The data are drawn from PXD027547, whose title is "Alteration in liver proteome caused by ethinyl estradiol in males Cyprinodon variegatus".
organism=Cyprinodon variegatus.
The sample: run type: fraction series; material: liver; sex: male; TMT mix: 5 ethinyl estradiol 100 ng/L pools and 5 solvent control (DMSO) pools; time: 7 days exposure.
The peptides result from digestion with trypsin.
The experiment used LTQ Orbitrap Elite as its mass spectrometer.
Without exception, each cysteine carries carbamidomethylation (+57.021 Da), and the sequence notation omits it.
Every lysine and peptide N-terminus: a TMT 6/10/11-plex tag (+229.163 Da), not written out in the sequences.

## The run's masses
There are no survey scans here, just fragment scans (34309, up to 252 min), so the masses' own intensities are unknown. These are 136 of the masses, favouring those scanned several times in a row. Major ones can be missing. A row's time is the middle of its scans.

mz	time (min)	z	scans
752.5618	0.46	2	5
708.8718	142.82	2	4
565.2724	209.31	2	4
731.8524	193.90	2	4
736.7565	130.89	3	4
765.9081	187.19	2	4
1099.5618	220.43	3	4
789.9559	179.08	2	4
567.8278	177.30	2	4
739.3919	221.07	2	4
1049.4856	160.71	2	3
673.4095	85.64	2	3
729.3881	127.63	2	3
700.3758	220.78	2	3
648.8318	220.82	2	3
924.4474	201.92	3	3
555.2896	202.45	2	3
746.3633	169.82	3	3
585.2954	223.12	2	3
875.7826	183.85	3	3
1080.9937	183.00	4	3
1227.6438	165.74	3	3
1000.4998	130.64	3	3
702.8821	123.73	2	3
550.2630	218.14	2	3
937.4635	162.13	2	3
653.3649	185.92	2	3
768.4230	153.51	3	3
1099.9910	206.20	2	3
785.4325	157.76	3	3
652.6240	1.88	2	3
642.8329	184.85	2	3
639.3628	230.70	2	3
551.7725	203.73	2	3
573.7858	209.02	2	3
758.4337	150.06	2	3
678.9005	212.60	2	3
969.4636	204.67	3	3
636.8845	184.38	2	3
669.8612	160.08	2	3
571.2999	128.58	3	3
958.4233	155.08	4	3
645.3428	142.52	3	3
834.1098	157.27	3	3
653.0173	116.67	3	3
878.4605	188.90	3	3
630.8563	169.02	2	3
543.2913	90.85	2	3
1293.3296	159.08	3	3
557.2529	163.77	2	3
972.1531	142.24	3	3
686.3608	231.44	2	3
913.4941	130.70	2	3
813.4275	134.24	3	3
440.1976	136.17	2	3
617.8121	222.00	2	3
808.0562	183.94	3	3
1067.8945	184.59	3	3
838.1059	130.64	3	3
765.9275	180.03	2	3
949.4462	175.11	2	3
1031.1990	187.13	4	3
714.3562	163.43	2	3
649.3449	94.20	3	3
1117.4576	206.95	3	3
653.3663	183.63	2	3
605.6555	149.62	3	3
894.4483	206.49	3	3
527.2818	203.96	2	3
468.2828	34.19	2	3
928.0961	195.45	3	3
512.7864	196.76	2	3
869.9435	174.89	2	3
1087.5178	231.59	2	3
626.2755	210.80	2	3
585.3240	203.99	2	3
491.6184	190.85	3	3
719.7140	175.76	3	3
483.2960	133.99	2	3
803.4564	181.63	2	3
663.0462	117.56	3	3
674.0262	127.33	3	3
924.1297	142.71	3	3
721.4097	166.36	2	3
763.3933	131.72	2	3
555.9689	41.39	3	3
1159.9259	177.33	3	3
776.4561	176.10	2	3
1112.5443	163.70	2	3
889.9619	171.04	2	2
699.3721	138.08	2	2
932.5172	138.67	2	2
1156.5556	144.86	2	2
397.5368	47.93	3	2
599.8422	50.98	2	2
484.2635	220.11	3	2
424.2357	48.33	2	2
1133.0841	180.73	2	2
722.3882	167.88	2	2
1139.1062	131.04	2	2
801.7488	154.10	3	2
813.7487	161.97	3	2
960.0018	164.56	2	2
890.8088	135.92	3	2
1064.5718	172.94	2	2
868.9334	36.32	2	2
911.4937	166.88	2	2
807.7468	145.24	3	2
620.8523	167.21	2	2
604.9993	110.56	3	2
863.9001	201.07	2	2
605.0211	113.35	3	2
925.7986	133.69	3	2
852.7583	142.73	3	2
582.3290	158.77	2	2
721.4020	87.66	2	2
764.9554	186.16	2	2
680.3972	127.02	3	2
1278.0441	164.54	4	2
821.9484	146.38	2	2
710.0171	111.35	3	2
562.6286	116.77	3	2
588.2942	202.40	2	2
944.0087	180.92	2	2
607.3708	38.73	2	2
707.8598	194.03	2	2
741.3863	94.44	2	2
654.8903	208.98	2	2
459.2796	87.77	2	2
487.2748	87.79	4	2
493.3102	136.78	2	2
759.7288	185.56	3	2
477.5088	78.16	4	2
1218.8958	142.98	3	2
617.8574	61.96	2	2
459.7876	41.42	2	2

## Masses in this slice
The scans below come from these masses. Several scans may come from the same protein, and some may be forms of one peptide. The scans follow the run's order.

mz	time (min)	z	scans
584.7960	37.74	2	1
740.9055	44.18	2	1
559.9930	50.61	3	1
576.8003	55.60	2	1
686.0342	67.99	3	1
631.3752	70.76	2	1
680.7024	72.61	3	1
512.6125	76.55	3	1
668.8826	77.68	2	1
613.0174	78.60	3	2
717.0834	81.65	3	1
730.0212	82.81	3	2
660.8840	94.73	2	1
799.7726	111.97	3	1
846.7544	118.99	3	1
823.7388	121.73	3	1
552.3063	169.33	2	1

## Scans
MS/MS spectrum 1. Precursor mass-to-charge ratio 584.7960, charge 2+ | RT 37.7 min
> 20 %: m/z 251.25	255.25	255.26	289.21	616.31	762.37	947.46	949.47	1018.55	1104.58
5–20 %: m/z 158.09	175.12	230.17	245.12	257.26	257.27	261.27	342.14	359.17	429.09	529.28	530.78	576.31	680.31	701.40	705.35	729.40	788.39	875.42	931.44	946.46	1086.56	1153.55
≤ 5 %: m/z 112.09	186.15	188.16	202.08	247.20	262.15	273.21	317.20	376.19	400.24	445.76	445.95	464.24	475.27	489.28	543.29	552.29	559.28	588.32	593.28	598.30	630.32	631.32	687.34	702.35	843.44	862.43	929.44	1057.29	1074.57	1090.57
Best hit: SM(ox)ESINSR (confidence 99%)
Protein: Large ribosomal subunit protein eL30 (A0A3Q2EK31)
What each peak is: 112.09 [imm R-NH3] | 158.09 [y1-NH3] | 175.12 [y1] | 230.17 [intact tag] | 245.12 [y2-NH3] | 262.15 [y2] | 289.21 [a1] | 317.20 [b1] | 359.17 [y3-NH3] | 376.19 [y3] | 400.24 [b2-CH4SO] | 464.24 [b2] | 489.28 [y4] | 529.28 [b3-CH4SO] | 559.28 [y5-NH3] | 576.31 [y5] | 593.28 [b3] | 616.31 [b4-CH4SO] | 680.31 [b4] | 687.34 [y6-H2O] | 705.35 [y6] | 729.40 [b5-CH4SO] | 788.39 [y7-CH4SO] | 843.44 [b6-CH4SO]

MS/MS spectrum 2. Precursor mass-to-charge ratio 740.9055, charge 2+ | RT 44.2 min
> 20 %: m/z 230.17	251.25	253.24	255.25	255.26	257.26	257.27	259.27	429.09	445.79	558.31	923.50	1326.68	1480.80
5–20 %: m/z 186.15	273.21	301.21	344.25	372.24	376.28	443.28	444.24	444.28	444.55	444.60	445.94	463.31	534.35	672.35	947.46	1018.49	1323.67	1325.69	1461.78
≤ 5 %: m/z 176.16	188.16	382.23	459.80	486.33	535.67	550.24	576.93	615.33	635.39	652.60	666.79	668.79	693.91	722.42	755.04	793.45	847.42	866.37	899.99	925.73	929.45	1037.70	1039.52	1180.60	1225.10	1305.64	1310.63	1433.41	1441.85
Best hit: AAAN(deam)GGSSTASK (confidence 99%)
Protein: Microtubule-associated protein (A0A3Q2FJ64)
What each peak is: 230.17 [intact tag] | 273.21 [a1] | 301.21 [b1] | 344.25 [a2] | 372.24 [b2] | 376.28 [y1] | 443.28 [b3] | 463.31 [y2] | 534.35 [y3] | 558.31 [b4] | 615.33 [b5] | 635.39 [y4] | 672.35 [b6] | 722.42 [y5] | 923.50 [y8] | 929.45 [b9-H2O] | 947.46 [b9] | 1018.49 [b10] | 1180.60 [y11] | 1480.80 [p]

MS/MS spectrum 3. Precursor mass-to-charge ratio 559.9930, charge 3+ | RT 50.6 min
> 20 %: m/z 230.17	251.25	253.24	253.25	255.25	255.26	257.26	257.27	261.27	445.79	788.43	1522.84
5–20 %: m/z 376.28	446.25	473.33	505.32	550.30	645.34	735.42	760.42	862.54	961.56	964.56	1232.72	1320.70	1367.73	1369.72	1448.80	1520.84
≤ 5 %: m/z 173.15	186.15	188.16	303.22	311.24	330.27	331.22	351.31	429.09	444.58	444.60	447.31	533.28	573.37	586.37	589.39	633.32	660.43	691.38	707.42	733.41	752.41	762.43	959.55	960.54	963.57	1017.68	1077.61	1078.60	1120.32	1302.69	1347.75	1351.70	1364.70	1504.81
Best hit: TDSKPGEEK (confidence 90%)
Protein: Microtubule-associated protein (A0A3Q2FJ64)
What each peak is: 230.17 [intact tag] | 303.22 [a1] | 331.22 [b1] | 376.28 [y1] | 446.25 [b2] | 505.32 [y2] | 533.28 [b3] | 691.38 [y4] | 788.43 [y5] | 1232.72 [y7] | 1302.69 [b8] | 1347.75 [y8]

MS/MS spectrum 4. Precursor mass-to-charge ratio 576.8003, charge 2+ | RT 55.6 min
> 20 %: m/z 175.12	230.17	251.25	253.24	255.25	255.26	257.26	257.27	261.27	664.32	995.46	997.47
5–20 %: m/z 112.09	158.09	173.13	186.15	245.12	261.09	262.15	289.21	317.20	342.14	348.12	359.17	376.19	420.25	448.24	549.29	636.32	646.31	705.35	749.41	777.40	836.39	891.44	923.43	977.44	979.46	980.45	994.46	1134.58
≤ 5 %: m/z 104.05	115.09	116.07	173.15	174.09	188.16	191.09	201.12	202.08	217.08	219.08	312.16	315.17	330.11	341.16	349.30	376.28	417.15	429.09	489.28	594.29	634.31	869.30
Compared with scan 1, this peptide measures about 15.99 Da lighter. Shared peaks include scan 1's b1, y1, y2, y3, y4 and y6. Moved by the same mass: scan 1's b2 to 448.24, b4 to 664.32.
Best hit: SMESINSR (confidence 99%)
Protein: Large ribosomal subunit protein eL30 (A0A3Q2EK31)
What each peak is: 104.05 [imm M] | 112.09 [imm R-NH3] | 158.09 [y1-NH3] | 175.12 [y1] | 230.17 [intact tag] | 245.12 [y2-NH3] | 262.15 [y2] | 289.21 [a1] | 315.17 [int. SIN] | 317.20 [b1] | 330.11 [int. MES-H2O] | 348.12 [int. MES] | 359.17 [y3-NH3] | 376.19 [y3] | 420.25 [a2] | 448.24 [b2] | 489.28 [y4] | 549.29 [a3] | 636.32 [a4] | 646.31 [b4-H2O] | 664.32 [b4] | 705.35 [y6] | 749.41 [a5] | 777.40 [b5] | 836.39 [y7] | 891.44 [b6]

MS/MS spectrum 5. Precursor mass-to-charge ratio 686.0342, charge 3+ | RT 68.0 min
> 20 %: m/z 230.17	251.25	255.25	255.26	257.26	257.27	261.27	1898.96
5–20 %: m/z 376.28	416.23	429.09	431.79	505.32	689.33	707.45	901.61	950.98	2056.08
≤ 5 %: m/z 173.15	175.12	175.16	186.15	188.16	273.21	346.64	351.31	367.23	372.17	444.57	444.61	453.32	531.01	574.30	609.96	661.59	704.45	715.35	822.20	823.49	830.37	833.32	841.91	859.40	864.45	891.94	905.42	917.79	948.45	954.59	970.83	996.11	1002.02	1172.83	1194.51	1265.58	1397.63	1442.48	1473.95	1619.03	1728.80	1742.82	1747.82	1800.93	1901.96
Best hit: ADTGDATAM(ox)DKEK (confidence 90%)
Protein: Microtubule-associated protein (A0A3Q2FJ64)
What each peak is: 230.17 [intact tag] | 273.21 [a1] | 376.28 [y1] | 416.23 [b2] | 431.79 [y3^2+] | 505.32 [y2] | 574.30 [b4] | 689.33 [b5] | 1194.51 [b10] | 2056.08 [p]

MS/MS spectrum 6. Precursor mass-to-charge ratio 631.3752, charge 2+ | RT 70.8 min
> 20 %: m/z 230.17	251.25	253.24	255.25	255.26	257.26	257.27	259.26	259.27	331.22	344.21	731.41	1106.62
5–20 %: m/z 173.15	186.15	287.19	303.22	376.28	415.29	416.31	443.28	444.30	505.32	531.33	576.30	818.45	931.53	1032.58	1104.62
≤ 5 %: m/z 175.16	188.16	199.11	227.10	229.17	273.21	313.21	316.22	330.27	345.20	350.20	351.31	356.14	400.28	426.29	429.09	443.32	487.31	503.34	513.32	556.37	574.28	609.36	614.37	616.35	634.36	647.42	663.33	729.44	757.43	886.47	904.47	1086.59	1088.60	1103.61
Best hit: TLSPEEK (confidence 99%)
Protein: Transcription factor A, mitochondrial (A0A3Q2FPI3)
What each peak is: 230.17 [intact tag] | 303.22 [a1] | 331.22 [b1] | 356.14 [int. PEE] | 376.28 [y1] | 416.31 [a2] | 426.29 [b2-H2O] | 444.30 [b2] | 487.31 [y2-H2O] | 503.34 [a3] | 505.32 [y2] | 513.32 [b3-H2O] | 531.33 [b3] | 616.35 [y3-H2O] | 634.36 [y3] | 729.44 [a5] | 731.41 [y4] | 757.43 [b5] | 818.45 [y5] | 886.47 [b6] | 931.53 [y6]

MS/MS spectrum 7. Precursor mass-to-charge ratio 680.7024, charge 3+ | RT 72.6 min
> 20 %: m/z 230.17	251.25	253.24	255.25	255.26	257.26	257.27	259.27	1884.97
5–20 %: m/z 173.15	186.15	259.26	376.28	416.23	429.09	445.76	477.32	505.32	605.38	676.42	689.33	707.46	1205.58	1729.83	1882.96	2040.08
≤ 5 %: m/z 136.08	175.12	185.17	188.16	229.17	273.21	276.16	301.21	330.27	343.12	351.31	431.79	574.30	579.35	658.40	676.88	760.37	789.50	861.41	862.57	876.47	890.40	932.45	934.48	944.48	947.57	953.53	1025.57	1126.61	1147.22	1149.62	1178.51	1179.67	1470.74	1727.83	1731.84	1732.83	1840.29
Against scan 5, the neutral mass is about 16.00 Da lighter. Shared peaks include scan 5's b2, b4, b5, y1, y2 and y3^2+. Shifted by that mass: scan 5's b10 to 1178.51.
Best hit: ADTGDATAMDKEK (confidence 90%)
Protein: Microtubule-associated protein (A0A3Q2FJ64)
What each peak is: 230.17 [intact tag] | 273.21 [a1] | 301.21 [b1] | 376.28 [y1] | 416.23 [b2] | 431.79 [y3^2+] | 505.32 [y2] | 574.30 [b4] | 689.33 [b5] | 760.37 [b6] | 861.41 [b7] | 862.57 [y3] | 932.45 [b8] | 1178.51 [b10] | 1179.67 [y6] | 2040.08 [p]

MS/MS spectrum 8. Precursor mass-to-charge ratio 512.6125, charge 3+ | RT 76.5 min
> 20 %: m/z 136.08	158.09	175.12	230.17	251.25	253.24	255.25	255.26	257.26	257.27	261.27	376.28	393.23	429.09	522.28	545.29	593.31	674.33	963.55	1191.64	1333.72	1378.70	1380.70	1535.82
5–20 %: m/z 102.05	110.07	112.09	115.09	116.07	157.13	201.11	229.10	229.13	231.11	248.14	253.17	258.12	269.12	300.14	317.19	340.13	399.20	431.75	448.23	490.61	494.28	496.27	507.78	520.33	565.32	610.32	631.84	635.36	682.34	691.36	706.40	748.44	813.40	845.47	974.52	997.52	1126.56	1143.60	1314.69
Best hit: YEALREPMAAR (confidence 99%)
Protein: Uncharacterized protein (A0A3Q2CL53)
What each peak is: 102.05 [imm E] | 112.09 [imm R-NH3] | 136.08 [imm Y] | 158.09 [y1-NH3] | 175.12 [y1] | 229.13 [y2-NH3] | 230.17 [intact tag] | 300.14 [int. PMA] | 317.19 [y3] | 393.23 [b1] | 431.75 [b5^2+] | 448.23 [y4] | 494.28 [a2] | 496.27 [b6^2+] | 507.78 [y9^2+] | 522.28 [b2] | 545.29 [y5] | 565.32 [a3] | 593.31 [b3] | 610.32 [b8^2+] | 674.33 [y6] | 706.40 [b4] | 813.40 [y7-NH3] | 845.47 [b5-NH3] | 974.52 [b6-NH3] | 997.52 [y9-NH3] | 1126.56 [y10-NH3] | 1143.60 [y10] | 1535.82 [p]

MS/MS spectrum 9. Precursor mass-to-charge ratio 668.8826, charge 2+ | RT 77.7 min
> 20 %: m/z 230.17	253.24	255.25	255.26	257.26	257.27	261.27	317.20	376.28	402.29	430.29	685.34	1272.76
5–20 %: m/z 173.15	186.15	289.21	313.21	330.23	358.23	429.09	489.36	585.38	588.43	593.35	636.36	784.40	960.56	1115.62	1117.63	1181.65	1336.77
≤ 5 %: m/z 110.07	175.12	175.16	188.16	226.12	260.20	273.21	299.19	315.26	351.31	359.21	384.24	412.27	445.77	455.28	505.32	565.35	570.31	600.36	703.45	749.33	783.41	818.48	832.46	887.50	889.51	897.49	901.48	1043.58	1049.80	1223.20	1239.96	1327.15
Best hit: M(ox)AADDVIK (confidence 90%)
Protein: Kynurenine formamidase (AFMID, A0A3Q2DD51)
What each peak is: 230.17 [intact tag] | 376.28 [y1] | 384.24 [b2-CH4SO] | 455.28 [b3-CH4SO] | 489.36 [y2] | 588.43 [y3] | 685.34 [b5-CH4SO] | 703.45 [y4] | 749.33 [b5] | 784.40 [b6-CH4SO] | 818.48 [y5] | 889.51 [y6] | 897.49 [b7-CH4SO] | 960.56 [y7]

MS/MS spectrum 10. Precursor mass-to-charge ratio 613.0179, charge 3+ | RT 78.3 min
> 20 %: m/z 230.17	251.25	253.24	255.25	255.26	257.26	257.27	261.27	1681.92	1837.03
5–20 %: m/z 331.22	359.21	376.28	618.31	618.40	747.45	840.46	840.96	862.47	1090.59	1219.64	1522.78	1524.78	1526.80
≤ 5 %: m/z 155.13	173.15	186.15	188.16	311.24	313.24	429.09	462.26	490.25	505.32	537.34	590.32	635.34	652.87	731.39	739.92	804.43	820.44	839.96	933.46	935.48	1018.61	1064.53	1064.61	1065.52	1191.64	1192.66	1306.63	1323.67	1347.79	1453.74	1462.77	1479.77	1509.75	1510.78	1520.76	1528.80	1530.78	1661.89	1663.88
Best hit: EMQKDELEK (confidence 90%)
Protein: Kynurenine formamidase (AFMID, A0A3Q2DD51)
What each peak is: 230.17 [intact tag] | 331.22 [a1] | 359.21 [b1] | 376.28 [y1] | 462.26 [a2] | 490.25 [b2] | 505.32 [y2] | 590.32 [a3] | 618.31 [b3] | 618.40 [y3] | 731.39 [b8^2+] | 739.92 [y8^2+] | 747.45 [y4] | 862.47 [y5] | 1090.59 [b5] | 1191.64 [a6] | 1219.64 [b6] | 1347.79 [y7] | 1837.03 [p]

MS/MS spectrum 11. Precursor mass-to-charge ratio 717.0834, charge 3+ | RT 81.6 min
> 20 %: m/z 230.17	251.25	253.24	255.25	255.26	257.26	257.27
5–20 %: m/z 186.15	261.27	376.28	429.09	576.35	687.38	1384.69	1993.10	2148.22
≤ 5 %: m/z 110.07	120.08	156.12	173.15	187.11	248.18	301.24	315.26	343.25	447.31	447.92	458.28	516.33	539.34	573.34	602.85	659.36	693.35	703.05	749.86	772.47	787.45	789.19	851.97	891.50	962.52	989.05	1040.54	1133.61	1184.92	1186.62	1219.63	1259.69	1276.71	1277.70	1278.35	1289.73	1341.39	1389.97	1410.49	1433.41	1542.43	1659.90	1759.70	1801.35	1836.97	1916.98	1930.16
Best hit: LTEKEQAN(deam)TVEAK (confidence 90%)
Protein: Microtubule-associated protein (A0A3Q2FJ64)
What each peak is: 230.17 [intact tag] | 315.26 [a1] | 343.25 [b1] | 376.28 [y1] | 447.31 [y2] | 573.34 [b3] | 576.35 [y3] | 687.38 [b8^2+] | 787.45 [b10^2+] | 851.97 [b11^2+] | 891.50 [y6] | 962.52 [y7] | 1219.63 [y9]

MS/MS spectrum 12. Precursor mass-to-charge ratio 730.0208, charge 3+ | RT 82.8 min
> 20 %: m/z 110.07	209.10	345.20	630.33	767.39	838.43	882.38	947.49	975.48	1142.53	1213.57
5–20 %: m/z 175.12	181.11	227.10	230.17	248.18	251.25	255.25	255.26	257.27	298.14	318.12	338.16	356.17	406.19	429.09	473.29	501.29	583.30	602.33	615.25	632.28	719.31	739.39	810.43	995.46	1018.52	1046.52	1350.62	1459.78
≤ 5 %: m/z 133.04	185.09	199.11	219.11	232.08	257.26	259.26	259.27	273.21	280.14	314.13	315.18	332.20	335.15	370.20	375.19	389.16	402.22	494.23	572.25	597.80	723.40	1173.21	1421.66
Best hit: unassigned

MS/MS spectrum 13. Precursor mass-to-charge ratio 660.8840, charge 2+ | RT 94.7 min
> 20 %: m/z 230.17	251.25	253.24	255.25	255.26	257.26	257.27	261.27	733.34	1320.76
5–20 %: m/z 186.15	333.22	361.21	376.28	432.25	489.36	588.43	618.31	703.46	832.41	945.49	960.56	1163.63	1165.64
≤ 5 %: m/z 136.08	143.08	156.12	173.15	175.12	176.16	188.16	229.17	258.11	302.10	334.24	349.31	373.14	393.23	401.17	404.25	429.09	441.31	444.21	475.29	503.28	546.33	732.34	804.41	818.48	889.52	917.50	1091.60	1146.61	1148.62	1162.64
Compared with scan 9, this peptide measures about 16.00 Da lighter. Recurring here: scan 9's y1, y2, y3, y4, y5, y6 and y7. Shifted by that mass: that scan's b5 to 733.34.
Best hit: MAADDVIK (confidence 99%)
Protein: Kynurenine formamidase (AFMID, A0A3Q2DD51)
What each peak is: 230.17 [intact tag] | 258.11 [int. AAD] | 302.10 [int. ADD] | 333.22 [a1] | 361.21 [b1] | 373.14 [int. AADD] | 376.28 [y1] | 401.17 [int. ADDV] | 404.25 [a2] | 432.25 [b2] | 475.29 [a3] | 489.36 [y2] | 503.28 [b3] | 588.43 [y3] | 618.31 [b4] | 703.46 [y4] | 733.34 [b5] | 804.41 [a6] | 818.48 [y5] | 832.41 [b6] | 889.52 [y6] | 917.50 [a7] | 945.49 [b7] | 960.56 [y7] | 1320.76 [p]

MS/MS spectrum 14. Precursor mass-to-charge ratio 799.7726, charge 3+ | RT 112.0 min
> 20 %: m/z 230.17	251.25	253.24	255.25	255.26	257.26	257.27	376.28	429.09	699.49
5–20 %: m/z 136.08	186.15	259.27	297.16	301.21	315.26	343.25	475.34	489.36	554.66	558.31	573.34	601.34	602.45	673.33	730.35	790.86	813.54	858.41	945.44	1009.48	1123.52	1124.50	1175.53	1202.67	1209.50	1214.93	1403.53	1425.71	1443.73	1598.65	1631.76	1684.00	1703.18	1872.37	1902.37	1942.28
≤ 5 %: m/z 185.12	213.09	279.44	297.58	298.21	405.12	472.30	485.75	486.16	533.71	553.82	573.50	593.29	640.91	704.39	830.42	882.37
Best hit: AQEDGQSTELPAQNPILK (confidence 99%)
Protein: Serrate RNA effector molecule homolog (Arabidopsis) (A0A3Q2GPA6)
What each peak is: 230.17 [intact tag] | 301.21 [b1] | 376.28 [y1] | 489.36 [y2] | 558.31 [b3] | 602.45 [y3] | 673.33 [b4] | 699.49 [y4] | 730.35 [b5] | 813.54 [y5] | 830.42 [a6] | 858.41 [b6] | 945.44 [b7] | 1175.53 [b9]

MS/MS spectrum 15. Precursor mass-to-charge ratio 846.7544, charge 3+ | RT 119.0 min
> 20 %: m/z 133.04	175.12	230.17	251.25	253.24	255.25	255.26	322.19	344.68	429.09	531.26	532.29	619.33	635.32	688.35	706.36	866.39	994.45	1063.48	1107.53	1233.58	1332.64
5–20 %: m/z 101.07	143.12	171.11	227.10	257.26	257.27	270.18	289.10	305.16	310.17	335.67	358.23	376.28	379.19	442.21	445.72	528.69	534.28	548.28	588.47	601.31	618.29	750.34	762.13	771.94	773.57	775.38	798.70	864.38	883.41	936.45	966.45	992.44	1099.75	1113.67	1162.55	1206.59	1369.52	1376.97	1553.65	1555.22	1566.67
Best hit: QSSSSCQIVVAVAQNDSPEFR (confidence 99%)
Protein: Kynurenine formamidase (AFMID, A0A3Q2DD51)
What each peak is: 101.07 [imm Q] | 133.04 [imm C(cam)] | 143.12 [int. VA-CO] | 171.11 [int. VA] | 175.12 [y1] | 227.10 [int. PE] | 230.17 [intact tag] | 270.18 [int. VVA] | 289.10 [int. CQ] | 305.16 [y2-NH3] | 322.19 [y2] | 358.23 [b1] | 531.26 [y4-NH3] | 532.29 [b3] | 548.28 [y4] | 601.31 [b4-H2O] | 618.29 [y5-NH3] | 619.33 [b4] | 635.32 [y5] | 688.35 [b5-H2O] | 706.36 [b5] | 750.34 [y6] | 864.38 [y7] | 866.39 [b6] | 966.45 [a7] | 992.44 [y8] | 994.45 [b7] | 1063.48 [y9] | 1107.53 [b8] | 1162.55 [y10] | 1206.59 [b9] | 1233.58 [y11] | 1332.64 [y12]

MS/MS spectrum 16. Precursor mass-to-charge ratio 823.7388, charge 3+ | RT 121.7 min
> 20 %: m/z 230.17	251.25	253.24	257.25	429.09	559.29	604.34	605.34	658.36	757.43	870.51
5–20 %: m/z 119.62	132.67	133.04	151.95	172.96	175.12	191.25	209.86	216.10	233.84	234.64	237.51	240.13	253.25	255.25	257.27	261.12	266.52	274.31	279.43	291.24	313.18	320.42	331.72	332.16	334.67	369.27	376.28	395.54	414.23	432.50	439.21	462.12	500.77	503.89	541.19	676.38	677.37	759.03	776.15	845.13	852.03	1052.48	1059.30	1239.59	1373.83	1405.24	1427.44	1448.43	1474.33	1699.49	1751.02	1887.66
Best hit: EAEVVLCGGSESMSQAPYAVR (confidence 90%)
Protein: Acetyl-CoA acyltransferase 2 (A0A3Q2ECR0)
What each peak is: 133.04 [imm C(cam)] | 175.12 [y1] | 230.17 [intact tag] | 332.16 [int. APY] | 559.29 [b3] | 605.34 [y5] | 658.36 [b4] | 676.38 [y6] | 757.43 [b5] | 870.51 [b6]

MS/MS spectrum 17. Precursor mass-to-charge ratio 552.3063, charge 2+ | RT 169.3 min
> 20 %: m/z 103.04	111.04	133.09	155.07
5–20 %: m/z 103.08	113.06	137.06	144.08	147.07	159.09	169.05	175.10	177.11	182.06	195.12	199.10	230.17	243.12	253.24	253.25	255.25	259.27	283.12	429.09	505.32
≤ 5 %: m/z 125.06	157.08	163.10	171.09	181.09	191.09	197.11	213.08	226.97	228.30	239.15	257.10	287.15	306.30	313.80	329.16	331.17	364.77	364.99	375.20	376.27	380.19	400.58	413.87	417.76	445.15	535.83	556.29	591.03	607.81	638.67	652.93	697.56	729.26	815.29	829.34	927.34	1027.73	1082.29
Best hit: unassigned

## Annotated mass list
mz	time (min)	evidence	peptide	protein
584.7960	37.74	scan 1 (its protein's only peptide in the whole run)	SM(ox)ESINSR	Large ribosomal subunit protein eL30 (A0A3Q2EK31) (rests on one peptide)
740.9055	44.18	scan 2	AAAN(deam)GGSSTASK	Microtubule-associated protein (A0A3Q2FJ64)
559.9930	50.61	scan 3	TDSKPGEEK	Microtubule-associated protein (A0A3Q2FJ64)
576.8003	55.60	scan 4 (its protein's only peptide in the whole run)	SMESINSR	Large ribosomal subunit protein eL30 (A0A3Q2EK31) (rests on one peptide)
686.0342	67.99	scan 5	ADTGDATAM(ox)DKEK	Microtubule-associated protein (A0A3Q2FJ64)
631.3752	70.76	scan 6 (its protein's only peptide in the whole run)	TLSPEEK	Transcription factor A, mitochondrial (A0A3Q2FPI3) (rests on one peptide)
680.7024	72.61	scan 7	ADTGDATAMDKEK	Microtubule-associated protein (A0A3Q2FJ64)
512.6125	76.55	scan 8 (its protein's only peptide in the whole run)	YEALREPMAAR	Uncharacterized protein (A0A3Q2CL53) (rests on one peptide)
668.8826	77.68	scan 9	M(ox)AADDVIK	AFMID
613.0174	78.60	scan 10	EMQKDELEK	AFMID
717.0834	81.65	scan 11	LTEKEQAN(deam)TVEAK	Microtubule-associated protein (A0A3Q2FJ64)
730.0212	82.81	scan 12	not assigned	-
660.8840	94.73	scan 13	MAADDVIK	AFMID
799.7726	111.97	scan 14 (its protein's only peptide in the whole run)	AQEDGQSTELPAQNPILK	Serrate RNA effector molecule homolog (Arabidopsis) (A0A3Q2GPA6) (rests on one peptide)
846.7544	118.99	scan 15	QSSSSCQIVVAVAQNDSPEFR	AFMID
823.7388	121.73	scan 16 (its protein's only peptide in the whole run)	EAEVVLCGGSESMSQAPYAVR	Acetyl-CoA acyltransferase 2 (A0A3Q2ECR0) (rests on one peptide)
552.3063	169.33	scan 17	not assigned	-

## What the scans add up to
- Scans 2, 3, 5, 7 and 11: 4 peptides of Microtubule-associated protein (A0A3Q2FJ64). These scans cover residues 963-975, 1008-1020, 1085-1096 and 1249-1257 of its 1545 residues.
- Scans 9, 10, 13 and 15: 3 peptides of Kynurenine formamidase (AFMID, A0A3Q2DD51). These scans cover residues 6-14, 25-32 and 221-241 of its 293 residues.